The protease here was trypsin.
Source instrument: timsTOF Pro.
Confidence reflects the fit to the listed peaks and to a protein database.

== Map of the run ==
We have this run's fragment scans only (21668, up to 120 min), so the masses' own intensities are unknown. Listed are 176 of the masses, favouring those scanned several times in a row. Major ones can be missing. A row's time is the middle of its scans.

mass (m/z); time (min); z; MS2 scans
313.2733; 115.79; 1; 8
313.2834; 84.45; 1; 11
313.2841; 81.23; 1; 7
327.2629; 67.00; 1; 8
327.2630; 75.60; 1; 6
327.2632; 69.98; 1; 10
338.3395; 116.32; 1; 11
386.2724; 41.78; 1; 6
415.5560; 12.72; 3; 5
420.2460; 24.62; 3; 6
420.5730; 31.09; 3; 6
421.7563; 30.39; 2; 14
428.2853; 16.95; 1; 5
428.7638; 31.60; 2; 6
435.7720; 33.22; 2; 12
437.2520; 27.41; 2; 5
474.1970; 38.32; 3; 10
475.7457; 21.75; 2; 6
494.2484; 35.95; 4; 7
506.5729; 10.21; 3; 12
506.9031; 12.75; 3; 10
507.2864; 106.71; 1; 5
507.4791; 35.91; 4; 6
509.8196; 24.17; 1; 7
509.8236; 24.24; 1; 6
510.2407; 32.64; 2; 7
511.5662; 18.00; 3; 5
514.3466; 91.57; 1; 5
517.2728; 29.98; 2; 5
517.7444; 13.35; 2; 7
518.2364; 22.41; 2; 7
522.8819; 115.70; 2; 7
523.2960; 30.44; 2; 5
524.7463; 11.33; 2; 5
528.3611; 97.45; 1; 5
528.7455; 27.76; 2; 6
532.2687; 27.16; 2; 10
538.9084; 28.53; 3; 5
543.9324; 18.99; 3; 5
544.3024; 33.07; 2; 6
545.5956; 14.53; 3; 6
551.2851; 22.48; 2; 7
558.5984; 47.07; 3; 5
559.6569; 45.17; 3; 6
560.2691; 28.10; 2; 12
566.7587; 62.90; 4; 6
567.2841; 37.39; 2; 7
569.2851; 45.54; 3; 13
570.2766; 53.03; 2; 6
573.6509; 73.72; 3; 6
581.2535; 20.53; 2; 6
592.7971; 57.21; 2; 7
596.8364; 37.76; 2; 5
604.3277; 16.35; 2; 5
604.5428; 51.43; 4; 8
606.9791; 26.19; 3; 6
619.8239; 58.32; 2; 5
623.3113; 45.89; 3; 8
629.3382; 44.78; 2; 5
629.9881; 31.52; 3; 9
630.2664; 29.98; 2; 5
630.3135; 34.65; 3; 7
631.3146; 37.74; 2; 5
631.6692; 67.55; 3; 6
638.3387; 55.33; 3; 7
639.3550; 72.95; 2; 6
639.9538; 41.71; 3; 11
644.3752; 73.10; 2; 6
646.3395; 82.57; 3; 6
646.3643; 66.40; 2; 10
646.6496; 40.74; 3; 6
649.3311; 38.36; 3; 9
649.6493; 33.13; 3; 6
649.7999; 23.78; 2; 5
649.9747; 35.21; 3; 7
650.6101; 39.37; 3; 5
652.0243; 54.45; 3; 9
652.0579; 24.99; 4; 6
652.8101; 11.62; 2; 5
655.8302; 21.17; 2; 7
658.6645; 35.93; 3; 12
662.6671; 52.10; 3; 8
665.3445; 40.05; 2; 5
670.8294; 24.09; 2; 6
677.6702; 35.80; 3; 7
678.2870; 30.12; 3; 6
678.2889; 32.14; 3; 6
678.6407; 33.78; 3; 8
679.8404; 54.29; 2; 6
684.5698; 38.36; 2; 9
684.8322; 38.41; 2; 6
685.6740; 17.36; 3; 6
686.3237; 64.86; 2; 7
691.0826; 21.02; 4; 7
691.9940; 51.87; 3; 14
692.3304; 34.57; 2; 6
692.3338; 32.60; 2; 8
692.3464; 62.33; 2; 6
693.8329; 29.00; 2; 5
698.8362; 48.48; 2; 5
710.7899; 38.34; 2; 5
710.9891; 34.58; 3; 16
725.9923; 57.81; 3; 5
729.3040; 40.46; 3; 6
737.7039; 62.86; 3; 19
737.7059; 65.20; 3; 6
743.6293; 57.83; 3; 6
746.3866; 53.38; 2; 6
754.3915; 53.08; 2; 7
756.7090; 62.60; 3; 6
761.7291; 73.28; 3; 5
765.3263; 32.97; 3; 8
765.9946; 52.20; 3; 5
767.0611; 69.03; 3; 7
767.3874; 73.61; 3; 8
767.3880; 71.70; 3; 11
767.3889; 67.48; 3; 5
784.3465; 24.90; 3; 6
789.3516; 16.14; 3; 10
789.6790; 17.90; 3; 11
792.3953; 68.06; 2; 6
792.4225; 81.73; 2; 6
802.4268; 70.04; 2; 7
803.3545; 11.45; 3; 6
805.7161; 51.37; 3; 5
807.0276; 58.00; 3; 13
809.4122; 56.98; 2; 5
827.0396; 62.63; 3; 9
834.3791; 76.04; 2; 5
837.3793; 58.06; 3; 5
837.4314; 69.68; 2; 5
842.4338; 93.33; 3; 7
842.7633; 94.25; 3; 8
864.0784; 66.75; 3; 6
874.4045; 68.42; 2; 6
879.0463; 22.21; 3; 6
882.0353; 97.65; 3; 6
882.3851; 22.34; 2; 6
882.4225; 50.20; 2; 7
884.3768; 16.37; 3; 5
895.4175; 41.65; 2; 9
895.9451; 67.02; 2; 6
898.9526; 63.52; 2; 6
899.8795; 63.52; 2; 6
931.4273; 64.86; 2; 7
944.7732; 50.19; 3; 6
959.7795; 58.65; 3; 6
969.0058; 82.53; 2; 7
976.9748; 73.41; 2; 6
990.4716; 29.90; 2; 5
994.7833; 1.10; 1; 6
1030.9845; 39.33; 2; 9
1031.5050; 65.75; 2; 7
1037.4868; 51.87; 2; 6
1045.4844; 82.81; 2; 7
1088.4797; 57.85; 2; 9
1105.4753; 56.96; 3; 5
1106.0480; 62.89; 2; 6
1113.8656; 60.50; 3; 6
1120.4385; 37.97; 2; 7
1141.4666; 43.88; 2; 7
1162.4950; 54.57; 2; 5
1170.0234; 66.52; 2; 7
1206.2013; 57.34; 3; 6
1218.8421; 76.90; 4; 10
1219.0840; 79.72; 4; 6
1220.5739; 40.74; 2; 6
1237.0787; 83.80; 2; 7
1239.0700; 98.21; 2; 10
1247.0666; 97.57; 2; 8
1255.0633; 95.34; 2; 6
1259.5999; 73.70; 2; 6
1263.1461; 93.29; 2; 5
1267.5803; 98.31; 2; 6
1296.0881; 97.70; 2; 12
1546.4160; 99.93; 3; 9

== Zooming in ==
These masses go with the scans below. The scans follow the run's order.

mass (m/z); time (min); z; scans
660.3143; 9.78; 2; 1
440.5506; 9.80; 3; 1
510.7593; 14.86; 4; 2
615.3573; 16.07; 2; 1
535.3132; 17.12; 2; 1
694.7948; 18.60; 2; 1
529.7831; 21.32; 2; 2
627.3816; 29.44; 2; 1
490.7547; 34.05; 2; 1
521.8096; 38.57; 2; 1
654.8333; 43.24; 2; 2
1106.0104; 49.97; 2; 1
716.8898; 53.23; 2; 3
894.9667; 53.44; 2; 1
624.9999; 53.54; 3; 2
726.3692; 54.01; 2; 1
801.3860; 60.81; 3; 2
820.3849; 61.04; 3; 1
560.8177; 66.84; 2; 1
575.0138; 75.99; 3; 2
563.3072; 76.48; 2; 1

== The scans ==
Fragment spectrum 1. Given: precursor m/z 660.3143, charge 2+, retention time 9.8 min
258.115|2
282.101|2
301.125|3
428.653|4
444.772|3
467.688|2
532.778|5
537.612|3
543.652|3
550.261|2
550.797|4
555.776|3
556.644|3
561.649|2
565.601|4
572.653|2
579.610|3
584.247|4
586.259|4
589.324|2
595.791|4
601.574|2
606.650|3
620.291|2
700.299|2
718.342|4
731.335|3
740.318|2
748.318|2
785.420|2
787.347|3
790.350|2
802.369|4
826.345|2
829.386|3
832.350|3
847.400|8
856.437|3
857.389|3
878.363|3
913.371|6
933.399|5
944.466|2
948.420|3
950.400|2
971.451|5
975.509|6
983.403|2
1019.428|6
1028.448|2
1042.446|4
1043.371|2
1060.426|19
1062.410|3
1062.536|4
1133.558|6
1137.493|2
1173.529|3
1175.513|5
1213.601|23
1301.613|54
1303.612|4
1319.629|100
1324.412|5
Suggested sequence: EGASKEEAEELK
Estimated probability: 99%
Close rivals: none found
Identified fragments: 589.324 y5, 595.791 y11(2+), 731.335 b7, 802.369 b8, 829.386 y7-18, 847.400 y7, 975.509 y8, 1042.446 b10-18, 1060.426 b10, 1062.536 y9, 1133.558 y10, 1173.529 b11, 1319.629 parent

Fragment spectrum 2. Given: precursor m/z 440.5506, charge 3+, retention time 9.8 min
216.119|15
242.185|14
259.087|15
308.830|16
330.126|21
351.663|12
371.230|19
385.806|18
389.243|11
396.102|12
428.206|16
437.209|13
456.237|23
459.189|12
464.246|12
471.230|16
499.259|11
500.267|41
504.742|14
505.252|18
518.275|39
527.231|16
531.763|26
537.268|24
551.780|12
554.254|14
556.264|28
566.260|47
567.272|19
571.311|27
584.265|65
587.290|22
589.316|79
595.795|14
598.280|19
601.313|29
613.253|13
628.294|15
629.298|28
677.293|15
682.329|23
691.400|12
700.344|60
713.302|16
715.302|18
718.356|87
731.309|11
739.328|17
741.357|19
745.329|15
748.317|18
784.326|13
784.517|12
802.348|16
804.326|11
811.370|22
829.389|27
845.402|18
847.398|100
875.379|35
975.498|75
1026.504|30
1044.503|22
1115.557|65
Same neutral mass as scan 1, at another charge and at about the same time. The peaks in common include that scan's y5, y7, y8 and y11(2+).
Suggested sequence: EGASKEEAEELK
Estimated probability: 99%
Close rivals: none found
Identified fragments: 242.185 y2-18, 330.126 int EEA, 371.230 y3-18, 389.243 y3, 500.267 y4-18, 518.275 y4, 531.763 y9(2+), 571.311 y5-18, 584.265 b6-18, 587.290 y11-17(2+), 589.316 y5, 595.795 y11(2+), 700.344 y6-18, 713.302 b7-18, 718.356 y6, 731.309 b7, 784.326 b8-18, 802.348 b8, 829.389 y7-18, 847.398 y7, 975.498 y8, 1044.503 y9-18, 1115.557 y10-18

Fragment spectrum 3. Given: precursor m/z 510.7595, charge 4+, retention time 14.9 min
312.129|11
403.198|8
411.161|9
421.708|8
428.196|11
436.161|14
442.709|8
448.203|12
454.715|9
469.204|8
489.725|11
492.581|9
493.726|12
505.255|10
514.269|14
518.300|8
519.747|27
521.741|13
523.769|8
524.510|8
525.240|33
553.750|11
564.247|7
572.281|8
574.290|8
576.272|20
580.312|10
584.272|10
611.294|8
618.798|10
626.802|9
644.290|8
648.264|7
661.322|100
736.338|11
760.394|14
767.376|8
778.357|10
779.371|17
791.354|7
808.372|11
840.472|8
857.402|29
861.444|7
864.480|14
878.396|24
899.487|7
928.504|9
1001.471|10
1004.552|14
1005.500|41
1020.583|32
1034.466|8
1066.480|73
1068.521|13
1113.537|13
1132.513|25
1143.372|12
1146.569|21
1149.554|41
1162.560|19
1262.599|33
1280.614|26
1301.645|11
Suggested sequence: DHSNKPQSTAITVSAGQGNK
Estimated probability: 90%
Close rivals: none found
Identified fragments: 312.129 a3, 436.161 b4-18, 514.269 y11-18(2+), 525.240 b10-17(2+), 564.247 b5-18, 574.290 y6, 644.290 y7-17, 661.322 y7, 760.394 y8, 861.444 y9, 1066.480 b10, 1262.599 b12-18, 1280.614 b12

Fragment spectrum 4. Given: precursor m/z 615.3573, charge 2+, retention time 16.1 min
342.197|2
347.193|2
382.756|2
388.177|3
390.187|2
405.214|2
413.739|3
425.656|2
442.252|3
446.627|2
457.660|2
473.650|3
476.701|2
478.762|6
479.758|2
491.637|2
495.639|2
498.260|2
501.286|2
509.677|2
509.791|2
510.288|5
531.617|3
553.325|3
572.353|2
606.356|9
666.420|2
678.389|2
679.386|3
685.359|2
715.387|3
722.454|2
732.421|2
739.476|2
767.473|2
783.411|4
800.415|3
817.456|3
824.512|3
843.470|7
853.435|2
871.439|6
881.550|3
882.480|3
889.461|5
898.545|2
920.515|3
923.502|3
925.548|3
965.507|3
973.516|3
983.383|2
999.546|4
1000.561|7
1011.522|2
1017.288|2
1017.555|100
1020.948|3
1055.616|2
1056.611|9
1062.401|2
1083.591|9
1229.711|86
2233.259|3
Suggested sequence: IVPSRITGTSAK
Estimated probability: 60%
Close rivals: none found
Identified fragments: 606.356 parent-18(2+), 666.420 b6, 739.476 a7, 767.473 b7, 824.512 b8, 920.515 y9, 925.548 b9, 999.546 y10-18, 1000.561 y10-17, 1017.555 y10, 1229.711 parent

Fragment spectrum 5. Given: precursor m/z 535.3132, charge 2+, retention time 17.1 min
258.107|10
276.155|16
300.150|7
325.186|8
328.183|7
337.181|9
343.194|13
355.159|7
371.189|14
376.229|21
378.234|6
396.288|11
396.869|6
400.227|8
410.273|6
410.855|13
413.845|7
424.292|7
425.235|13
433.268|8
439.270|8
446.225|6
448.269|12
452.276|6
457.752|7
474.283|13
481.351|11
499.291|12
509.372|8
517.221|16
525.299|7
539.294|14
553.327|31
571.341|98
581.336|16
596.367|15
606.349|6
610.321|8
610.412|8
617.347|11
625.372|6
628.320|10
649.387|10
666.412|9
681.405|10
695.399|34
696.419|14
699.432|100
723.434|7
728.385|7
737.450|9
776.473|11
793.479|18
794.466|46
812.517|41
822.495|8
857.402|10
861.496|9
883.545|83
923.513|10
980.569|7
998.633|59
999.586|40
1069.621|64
Suggested sequence: ADALKPVVEK
Estimated probability: 99%
Close rivals: none found
Identified fragments: 258.107 b3, 276.155 y2, 300.150 int DAL, 328.183 int VVE, 343.194 a4, 371.189 b4, 410.273 int ALKP, 425.235 int PVVE, 433.268 y8-18(2+), 474.283 y4, 499.291 b5, 553.327 y5-18, 571.341 y5, 695.399 b7, 699.432 y6, 776.473 b8-18, 794.466 b8, 812.517 y7, 883.545 y8, 923.513 b9, 980.569 y9-18, 1069.621 parent

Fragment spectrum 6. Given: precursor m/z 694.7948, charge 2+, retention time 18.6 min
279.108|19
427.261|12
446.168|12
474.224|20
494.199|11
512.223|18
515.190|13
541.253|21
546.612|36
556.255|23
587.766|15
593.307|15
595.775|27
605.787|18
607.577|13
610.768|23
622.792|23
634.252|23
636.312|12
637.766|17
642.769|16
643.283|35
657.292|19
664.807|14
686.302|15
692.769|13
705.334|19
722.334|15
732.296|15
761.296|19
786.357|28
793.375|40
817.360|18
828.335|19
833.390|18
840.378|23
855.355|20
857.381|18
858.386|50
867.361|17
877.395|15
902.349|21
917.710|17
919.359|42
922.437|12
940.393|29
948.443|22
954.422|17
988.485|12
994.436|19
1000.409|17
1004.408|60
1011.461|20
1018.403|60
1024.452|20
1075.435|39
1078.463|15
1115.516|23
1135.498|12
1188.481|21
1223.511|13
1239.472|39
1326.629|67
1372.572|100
Suggested sequence: NAQAM(+15.99)AETFM(+15.99)SR
Estimated probability: 90%
Close rivals: none found
Identified fragments: 494.199 y8-17(2+), 515.190 b5-17, 556.255 y4, 593.307 y5-64, 657.292 y5, 732.296 b7, 786.357 y6, 857.381 y7, 1004.408 y8, 1075.435 y9

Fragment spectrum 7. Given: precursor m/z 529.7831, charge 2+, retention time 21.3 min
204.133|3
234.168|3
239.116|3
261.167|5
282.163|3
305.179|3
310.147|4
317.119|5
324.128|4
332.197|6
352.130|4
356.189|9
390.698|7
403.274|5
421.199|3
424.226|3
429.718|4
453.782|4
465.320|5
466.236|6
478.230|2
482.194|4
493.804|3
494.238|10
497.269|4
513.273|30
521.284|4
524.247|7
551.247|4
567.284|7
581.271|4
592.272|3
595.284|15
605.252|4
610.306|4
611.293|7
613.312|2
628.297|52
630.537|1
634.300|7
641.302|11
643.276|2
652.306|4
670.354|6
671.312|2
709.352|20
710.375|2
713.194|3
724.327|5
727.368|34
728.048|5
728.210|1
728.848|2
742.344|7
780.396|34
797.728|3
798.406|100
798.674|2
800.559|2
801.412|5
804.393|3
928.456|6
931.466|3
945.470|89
Suggested sequence: IFAVDAHTGK
Estimated probability: 99%
Close rivals: none found
Identified fragments: 204.133 y2, 305.179 y3, 310.147 int AHT, 324.128 int DAH, 332.197 b3, 390.698 y8-18(2+), 424.226 y4-18, 513.273 y5, 628.297 y6, 709.352 y7-18, 727.368 y7, 780.396 y8-18, 798.406 y8, 945.470 y9

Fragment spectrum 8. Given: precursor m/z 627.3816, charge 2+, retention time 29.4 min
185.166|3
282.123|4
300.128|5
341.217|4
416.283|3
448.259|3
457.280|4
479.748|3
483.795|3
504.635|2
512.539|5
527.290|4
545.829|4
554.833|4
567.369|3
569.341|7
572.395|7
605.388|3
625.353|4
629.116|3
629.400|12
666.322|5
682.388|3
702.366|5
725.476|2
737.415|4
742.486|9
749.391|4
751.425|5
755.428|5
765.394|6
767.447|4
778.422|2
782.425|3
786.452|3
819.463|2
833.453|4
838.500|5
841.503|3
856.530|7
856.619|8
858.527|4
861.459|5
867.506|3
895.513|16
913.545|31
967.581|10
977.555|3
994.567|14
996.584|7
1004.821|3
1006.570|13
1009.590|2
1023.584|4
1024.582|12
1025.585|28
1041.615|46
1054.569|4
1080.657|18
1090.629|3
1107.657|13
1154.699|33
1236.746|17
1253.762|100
Suggested sequence: VLQGNLGRGVIK
Estimated probability: 99%
Close rivals: none found
Identified fragments: 185.166 a2, 300.128 int QGN, 341.217 b3, 416.283 y4, 448.259 b9(2+), 457.280 y9(2+), 545.829 b11-17(2+), 569.341 y11-17(2+), 572.395 y5, 629.400 y6, 682.388 b7, 725.476 y7-17, 742.486 y7, 838.500 b8, 856.530 y8, 867.506 a9, 895.513 b9, 913.545 y9, 977.555 b10-17, 994.567 b10, 1024.582 y10-17, 1041.615 y10, 1090.629 b11-17, 1107.657 b11, 1154.699 y11, 1253.762 parent

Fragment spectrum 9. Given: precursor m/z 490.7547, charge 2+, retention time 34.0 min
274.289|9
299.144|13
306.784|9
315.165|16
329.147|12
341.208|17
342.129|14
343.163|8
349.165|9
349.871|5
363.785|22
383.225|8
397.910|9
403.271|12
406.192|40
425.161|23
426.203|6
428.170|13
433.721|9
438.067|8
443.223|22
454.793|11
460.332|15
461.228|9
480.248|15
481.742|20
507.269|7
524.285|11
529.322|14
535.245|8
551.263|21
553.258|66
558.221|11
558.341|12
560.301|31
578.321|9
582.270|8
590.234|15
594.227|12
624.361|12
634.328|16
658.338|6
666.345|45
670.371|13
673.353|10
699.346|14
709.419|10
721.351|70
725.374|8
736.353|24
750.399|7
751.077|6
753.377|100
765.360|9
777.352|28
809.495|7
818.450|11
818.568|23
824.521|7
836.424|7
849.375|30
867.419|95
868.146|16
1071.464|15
Suggested sequence: LNSLFGSDK
Estimated probability: 99%
Close rivals: none found
Identified fragments: 315.165 b3, 406.192 y4, 535.245 y5-18, 553.258 y5, 666.345 y6, 736.353 y7-17, 753.377 y7, 867.419 y8

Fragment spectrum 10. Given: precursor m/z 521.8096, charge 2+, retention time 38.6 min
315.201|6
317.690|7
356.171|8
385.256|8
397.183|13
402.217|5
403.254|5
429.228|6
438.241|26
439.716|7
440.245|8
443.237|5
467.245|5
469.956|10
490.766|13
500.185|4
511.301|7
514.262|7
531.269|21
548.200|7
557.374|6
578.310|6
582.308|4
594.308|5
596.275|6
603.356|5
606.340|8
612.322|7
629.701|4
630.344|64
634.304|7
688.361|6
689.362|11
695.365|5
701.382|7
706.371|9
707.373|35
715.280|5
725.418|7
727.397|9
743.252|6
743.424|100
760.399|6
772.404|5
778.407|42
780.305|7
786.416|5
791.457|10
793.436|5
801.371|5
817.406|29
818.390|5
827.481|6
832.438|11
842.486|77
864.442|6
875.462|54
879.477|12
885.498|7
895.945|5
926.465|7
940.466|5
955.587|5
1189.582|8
Suggested sequence: SLVIVESPAK
Estimated probability: 99%
Close rivals: none found
Identified fragments: 315.201 y3, 429.228 int IVES, 531.269 y5, 612.322 y6-18, 630.344 y6, 725.418 y7-18, 743.424 y7, 842.486 y8, 955.587 y9

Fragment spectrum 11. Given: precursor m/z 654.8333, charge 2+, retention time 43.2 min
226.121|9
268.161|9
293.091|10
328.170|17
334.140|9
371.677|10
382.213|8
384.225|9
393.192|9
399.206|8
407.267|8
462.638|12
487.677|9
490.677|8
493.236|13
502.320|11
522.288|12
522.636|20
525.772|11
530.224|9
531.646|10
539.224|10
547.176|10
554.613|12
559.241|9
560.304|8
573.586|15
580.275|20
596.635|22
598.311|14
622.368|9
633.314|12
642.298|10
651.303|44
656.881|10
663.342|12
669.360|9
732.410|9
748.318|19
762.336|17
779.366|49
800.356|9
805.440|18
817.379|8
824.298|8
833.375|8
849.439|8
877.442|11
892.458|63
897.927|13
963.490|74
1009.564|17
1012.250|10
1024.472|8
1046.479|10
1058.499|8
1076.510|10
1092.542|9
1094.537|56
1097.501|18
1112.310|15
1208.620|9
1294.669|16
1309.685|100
Suggested sequence: TLMALQASTMNK
Estimated probability: 99%
Close rivals: none found
Identified fragments: 328.170 b3-18, 384.225 int ALQA, 399.206 b4-18, 493.236 y4, 580.275 y5, 633.314 y6-18, 651.303 y6, 762.336 y7-17, 779.366 y7, 892.458 y8, 963.490 y9, 1076.510 y10-18, 1094.537 y10

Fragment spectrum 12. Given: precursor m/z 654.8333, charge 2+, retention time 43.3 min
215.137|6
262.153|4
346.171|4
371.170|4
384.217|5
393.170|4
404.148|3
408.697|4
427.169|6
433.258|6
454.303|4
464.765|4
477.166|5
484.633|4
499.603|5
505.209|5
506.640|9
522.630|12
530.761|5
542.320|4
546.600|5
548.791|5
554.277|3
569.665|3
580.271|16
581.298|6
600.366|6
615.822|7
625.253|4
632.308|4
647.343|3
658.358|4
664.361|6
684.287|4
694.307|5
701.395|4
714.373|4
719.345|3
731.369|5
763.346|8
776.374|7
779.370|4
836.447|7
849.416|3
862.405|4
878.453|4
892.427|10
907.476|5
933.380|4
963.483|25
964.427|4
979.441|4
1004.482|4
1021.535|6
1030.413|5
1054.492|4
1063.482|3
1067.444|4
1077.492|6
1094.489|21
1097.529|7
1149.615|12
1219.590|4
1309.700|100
The same precursor as scan 11 and at about the same time. Recurring here: scan 11's y5, y7 and y9.
Suggested sequence: TLMALQASTMNK
Estimated probability: 90%
Close rivals: none found
Identified fragments: 215.137 b2, 580.271 y5, 658.358 b6, 779.370 y7, 963.483 y9, 1077.492 y10-17

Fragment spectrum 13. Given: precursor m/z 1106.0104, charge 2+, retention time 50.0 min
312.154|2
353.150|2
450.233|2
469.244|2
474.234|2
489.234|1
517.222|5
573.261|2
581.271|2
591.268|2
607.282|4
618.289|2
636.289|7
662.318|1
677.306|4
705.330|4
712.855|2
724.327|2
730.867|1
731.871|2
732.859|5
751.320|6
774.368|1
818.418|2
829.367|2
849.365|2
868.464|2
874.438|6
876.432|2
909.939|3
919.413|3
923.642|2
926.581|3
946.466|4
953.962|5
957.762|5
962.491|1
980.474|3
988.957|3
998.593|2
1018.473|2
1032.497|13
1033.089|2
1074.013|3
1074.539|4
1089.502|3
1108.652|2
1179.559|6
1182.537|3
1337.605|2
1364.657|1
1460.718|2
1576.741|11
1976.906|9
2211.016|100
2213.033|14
Suggested sequence: AYASSGVDPAIM(+15.99)GTGPIC(+57.02)ATQK
Estimated probability: 90%
Close rivals: none found
Identified fragments: 312.154 int VDP, 581.271 y11-18(2+), 607.282 y5, 618.289 b7-18, 636.289 b7, 730.867 y14(2+), 751.320 b8, 874.438 y8, 909.939 y18(2+), 919.413 b10, 980.474 y20-17(2+), 988.957 y20(2+), 1032.497 b11, 1179.559 y11, 1337.605 b14, 1460.718 y14, 1976.906 y20

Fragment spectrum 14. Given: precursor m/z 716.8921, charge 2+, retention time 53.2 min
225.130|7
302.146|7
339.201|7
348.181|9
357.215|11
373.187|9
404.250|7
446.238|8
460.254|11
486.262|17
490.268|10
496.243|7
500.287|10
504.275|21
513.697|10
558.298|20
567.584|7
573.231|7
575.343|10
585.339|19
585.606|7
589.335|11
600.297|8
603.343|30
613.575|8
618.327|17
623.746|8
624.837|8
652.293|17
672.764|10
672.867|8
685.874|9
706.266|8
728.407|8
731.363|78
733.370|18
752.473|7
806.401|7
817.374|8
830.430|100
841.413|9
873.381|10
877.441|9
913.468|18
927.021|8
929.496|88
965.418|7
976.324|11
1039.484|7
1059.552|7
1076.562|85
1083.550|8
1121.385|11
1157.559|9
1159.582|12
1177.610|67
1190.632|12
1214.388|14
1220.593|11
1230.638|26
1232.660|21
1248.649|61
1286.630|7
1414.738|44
Suggested sequence: AIATFVVNNENLK
Estimated probability: 99%
Close rivals: none found
Identified fragments: 339.201 b4-18, 357.215 b4, 460.254 int FVVN, 486.262 b5-18, 504.275 b5, 585.339 b6-18, 600.297 y5-17, 603.343 b6, 624.837 y11(2+), 672.867 y12-17(2+), 731.363 y6, 830.430 y7, 913.468 b9-17, 929.496 y8, 1059.552 b10, 1076.562 y9, 1159.582 y10-18, 1177.610 y10, 1230.638 y11-18, 1248.649 y11

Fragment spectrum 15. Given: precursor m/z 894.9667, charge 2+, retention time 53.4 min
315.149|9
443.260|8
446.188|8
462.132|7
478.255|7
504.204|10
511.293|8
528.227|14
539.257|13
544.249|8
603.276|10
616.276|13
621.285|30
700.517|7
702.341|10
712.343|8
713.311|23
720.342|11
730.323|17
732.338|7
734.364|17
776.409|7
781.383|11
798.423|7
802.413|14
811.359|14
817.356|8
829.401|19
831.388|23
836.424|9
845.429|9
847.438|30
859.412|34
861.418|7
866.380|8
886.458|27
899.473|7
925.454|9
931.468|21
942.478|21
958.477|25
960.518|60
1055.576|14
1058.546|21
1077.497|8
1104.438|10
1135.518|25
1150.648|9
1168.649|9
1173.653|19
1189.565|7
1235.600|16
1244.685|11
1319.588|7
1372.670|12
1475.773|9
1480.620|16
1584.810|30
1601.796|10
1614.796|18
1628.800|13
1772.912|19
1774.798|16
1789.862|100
Suggested sequence: VSQTEANVLLIGESGSGK
Estimated probability: 90%
Close rivals: none found
Identified fragments: 446.188 int SQTE, 528.227 b5-17, 603.276 y7-18, 621.285 y7, 702.341 a7, 713.311 b7-17, 730.323 b7, 734.364 y8, 829.401 b8, 836.424 y17-18(2+), 845.429 y17(2+), 847.438 y9, 886.458 parent-17(2+), 925.454 b9-17, 942.478 b9, 960.518 y10, 1055.576 b10, 1150.648 b11-18, 1168.649 b11, 1173.653 y12, 1244.685 y13, 1584.810 y16-18

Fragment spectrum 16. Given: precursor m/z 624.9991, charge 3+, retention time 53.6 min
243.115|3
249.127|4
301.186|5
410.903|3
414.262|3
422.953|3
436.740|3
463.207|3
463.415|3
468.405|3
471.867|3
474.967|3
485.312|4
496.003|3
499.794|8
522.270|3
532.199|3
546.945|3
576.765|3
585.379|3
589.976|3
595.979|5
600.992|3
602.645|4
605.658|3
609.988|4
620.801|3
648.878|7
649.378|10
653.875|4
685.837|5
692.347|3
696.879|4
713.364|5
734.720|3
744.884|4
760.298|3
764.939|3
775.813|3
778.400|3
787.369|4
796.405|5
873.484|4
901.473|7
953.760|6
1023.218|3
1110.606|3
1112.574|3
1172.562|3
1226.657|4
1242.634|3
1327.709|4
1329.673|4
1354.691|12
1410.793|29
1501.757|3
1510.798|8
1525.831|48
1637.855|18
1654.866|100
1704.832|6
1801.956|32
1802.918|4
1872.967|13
Suggested sequence: AFEDNSLVREQVALPGK
Estimated probability: 90%
Close rivals: none found
Identified fragments: 301.186 y3, 485.312 y5, 648.878 y12(2+), 649.378 y12(2+) isotope, 685.837 b12-18(2+), 778.400 b14-17(2+), 901.473 y16(2+), 1410.793 y13, 1525.831 y14, 1637.855 y15-17, 1654.866 y15, 1801.956 y16, 1872.967 parent

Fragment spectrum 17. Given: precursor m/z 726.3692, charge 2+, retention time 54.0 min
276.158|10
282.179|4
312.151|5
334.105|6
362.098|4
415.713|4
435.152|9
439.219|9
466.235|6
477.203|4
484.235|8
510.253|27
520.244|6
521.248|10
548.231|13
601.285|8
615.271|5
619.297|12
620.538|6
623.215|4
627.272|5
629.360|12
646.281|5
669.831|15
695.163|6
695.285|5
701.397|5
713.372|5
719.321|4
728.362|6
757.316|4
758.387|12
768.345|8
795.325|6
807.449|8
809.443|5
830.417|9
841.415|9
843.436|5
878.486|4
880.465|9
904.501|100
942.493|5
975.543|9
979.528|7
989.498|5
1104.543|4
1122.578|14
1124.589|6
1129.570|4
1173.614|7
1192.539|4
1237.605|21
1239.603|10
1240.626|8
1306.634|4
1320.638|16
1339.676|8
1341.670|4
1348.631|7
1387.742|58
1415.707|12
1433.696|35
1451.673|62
Suggested sequence: LTDM(+15.99)APLAIAYEK
Estimated probability: 99%
Close rivals: none found
Identified fragments: 276.158 y2, 282.179 int APL, 312.151 b3-18, 334.105 int DM(+15.99)A, 435.152 int TDM(+15.99)A, 439.219 y3, 477.203 b4, 484.235 b5-64, 510.253 y4, 520.244 a5, 548.231 b5, 619.297 y11(2+), 627.272 b6-18, 629.360 int PLAIAY, 669.831 y12(2+), 758.387 b7, 807.449 y7, 904.501 y8, 942.493 b9, 975.543 y9, 1122.578 y10, 1173.614 y11-64, 1237.605 y11, 1320.638 y12-18

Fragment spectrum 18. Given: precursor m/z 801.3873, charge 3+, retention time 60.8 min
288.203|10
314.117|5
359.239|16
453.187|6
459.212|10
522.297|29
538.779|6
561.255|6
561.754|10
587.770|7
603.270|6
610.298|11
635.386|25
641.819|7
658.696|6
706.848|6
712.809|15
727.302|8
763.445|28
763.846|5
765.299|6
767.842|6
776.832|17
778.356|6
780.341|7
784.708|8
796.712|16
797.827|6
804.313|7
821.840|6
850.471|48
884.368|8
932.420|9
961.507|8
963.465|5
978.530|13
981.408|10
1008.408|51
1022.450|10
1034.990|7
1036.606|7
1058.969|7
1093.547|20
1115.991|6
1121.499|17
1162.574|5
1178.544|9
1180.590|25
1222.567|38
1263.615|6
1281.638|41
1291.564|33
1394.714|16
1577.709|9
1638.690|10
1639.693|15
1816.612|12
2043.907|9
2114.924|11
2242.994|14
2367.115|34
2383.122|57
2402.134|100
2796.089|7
Suggested sequence: GFESGRC(+57.02)DVLTSDQSQLYALR
Estimated probability: 99%
Close rivals: none found
Identified fragments: 288.203 y2, 359.239 y3, 522.297 y4, 538.779 y9-17(2+), 561.255 b10(2+), 603.270 b11-17(2+), 635.386 y5, 712.809 b13(2+), 763.445 y6, 767.842 b14-18(2+), 776.832 b14(2+), 850.471 y7, 884.368 b16(2+), 932.420 b17-17(2+), 961.507 y8-17, 978.530 y8, 1008.408 b9, 1022.450 b18(2+), 1034.990 y18(2+), 1093.547 y9, 1121.499 b10, 1162.574 y10-18, 1180.590 y10, 1222.567 b11, 1263.615 y11-18, 1281.638 y11, 1291.564 b12-18, 1394.714 y12, 1639.693 b15, 2043.907 b18, 2114.924 b19, 2402.134 parent

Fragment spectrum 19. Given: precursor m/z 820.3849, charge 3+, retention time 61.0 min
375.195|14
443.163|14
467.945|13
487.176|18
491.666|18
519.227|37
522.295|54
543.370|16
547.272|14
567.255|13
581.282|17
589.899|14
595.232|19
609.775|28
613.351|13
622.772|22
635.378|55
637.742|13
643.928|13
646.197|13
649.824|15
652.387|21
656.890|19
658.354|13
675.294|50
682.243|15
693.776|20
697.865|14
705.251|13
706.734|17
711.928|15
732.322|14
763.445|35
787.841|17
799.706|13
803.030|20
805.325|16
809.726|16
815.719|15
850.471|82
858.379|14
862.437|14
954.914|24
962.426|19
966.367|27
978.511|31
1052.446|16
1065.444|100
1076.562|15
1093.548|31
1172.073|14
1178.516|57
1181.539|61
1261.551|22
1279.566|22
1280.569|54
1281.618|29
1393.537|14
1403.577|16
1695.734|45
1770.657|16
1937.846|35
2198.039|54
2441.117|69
Suggested sequence: (+57.02)-GFESGRC(+57.02)DVLTSDQSQLYALR
Estimated probability: 25%
Close rivals: GFE(+57.02)SGRC(+57.02)DVLTSDQSQLYALR (prob. 15%); GFESGRC(+57.02)D(+57.02)VLTSDQSQLYALR (prob. 15%)
Too few site-determining ions to place the modification firmly.
Identified fragments (first sequence): 522.295 y4, 547.272 y9(2+), 635.378 y5, 675.294 b12-17(2+), 697.865 y12(2+), 732.322 b13-18(2+), 763.445 y6, 850.471 y7, 966.367 b8, 978.511 y8, 1065.444 b9, 1093.548 y9, 1178.516 b10, 1261.551 b11-18, 1279.566 b11, 1281.618 y11, 1937.846 b17, 2198.039 y19

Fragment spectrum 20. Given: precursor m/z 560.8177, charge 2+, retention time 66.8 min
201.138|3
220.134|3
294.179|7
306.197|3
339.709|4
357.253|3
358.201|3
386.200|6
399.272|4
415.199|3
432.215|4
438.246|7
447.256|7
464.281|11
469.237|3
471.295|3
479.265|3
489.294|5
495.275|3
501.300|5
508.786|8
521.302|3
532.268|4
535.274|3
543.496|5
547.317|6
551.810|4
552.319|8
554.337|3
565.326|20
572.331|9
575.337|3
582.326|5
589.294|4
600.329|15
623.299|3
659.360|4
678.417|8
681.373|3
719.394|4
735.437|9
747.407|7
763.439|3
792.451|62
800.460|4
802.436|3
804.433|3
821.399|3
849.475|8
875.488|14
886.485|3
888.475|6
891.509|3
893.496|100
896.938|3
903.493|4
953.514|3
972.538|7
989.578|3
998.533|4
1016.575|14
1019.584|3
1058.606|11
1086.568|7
Suggested sequence: NLTGGITGLFK
Estimated probability: 99%
Close rivals: none found
Identified fragments: 294.179 y2, 339.709 y6(2+), 386.200 b4, 438.246 y9-18(2+), 447.256 y9(2+), 464.281 y4, 495.275 y10-17(2+), 547.317 y5-18, 551.810 parent-18(2+), 565.326 y5, 678.417 y6, 735.437 y7, 792.451 y8, 875.488 y9-18, 893.496 y9, 989.578 y10-17

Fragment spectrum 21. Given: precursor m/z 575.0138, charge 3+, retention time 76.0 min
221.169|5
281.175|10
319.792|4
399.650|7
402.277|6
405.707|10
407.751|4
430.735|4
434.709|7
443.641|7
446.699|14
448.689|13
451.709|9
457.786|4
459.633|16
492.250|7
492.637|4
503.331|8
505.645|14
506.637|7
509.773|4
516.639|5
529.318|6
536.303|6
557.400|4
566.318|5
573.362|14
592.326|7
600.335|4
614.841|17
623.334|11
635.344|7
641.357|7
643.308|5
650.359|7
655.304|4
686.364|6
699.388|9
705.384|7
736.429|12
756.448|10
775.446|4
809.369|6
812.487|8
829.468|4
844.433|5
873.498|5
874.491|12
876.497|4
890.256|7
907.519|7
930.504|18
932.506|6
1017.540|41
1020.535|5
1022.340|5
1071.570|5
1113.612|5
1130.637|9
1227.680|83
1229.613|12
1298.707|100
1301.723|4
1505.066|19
Suggested sequence: VLLVAPLSGHYATLLR
Estimated probability: 99%
Close rivals: none found
Identified fragments: 492.250 int PLSGH, 573.362 y5, 641.357 y12-17(2+), 699.388 y13(2+), 736.429 y6, 812.487 y15(2+), 873.498 y7, 930.504 y8, 1017.540 y9, 1113.612 y10-17, 1130.637 y10, 1227.680 y11, 1298.707 y12

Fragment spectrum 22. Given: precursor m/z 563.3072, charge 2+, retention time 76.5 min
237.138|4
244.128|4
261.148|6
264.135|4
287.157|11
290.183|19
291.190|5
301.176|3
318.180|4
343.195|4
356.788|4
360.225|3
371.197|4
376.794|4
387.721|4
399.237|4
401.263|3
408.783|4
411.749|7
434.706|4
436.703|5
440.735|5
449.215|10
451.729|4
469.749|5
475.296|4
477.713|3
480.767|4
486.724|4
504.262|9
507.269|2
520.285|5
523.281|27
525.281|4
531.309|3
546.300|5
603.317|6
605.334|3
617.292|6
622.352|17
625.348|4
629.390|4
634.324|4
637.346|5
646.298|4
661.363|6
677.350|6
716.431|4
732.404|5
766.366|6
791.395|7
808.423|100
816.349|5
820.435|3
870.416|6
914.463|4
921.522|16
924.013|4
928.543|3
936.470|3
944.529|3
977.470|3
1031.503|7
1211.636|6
Suggested sequence: (+57.02)-FLWVYVNK
Estimated probability: 85%
Close rivals: none found
Identified fragments: 244.128 y2-17, 290.183 a2, 318.180 b2, 343.195 y3-17, 360.225 y3, 399.237 int LWV, 449.215 int WVY, 504.262 b3, 523.281 y4, 603.317 b4, 605.334 y5-17, 622.352 y5, 791.395 y6-17, 808.423 y6, 921.522 y7

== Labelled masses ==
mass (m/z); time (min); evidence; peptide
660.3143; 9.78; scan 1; EGASKEEAEELK
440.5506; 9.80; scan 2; EGASKEEAEELK
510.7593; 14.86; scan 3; DHSNKPQSTAITVSAGQGNK
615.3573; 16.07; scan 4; IVPSRITGTSAK (uncertain)
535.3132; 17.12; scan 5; ADALKPVVEK
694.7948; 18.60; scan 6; NAQAM(+15.99)AETFM(+15.99)SR
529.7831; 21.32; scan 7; IFAVDAHTGK
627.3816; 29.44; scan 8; VLQGNLGRGVIK
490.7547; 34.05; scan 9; LNSLFGSDK
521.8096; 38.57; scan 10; SLVIVESPAK
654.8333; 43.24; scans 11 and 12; TLMALQASTMNK
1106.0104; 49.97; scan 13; AYASSGVDPAIM(+15.99)GTGPIC(+57.02)ATQK
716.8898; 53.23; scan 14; AIATFVVNNENLK
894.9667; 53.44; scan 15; VSQTEANVLLIGESGSGK
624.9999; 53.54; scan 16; AFEDNSLVREQVALPGK
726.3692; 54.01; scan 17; LTDM(+15.99)APLAIAYEK
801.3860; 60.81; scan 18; GFESGRC(+57.02)DVLTSDQSQLYALR
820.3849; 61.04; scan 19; (+57.02)-GFESGRC(+57.02)DVLTSDQSQLYALR (only a guess)
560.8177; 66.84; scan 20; NLTGGITGLFK
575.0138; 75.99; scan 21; VLLVAPLSGHYATLLR
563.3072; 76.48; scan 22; (+57.02)-FLWVYVNK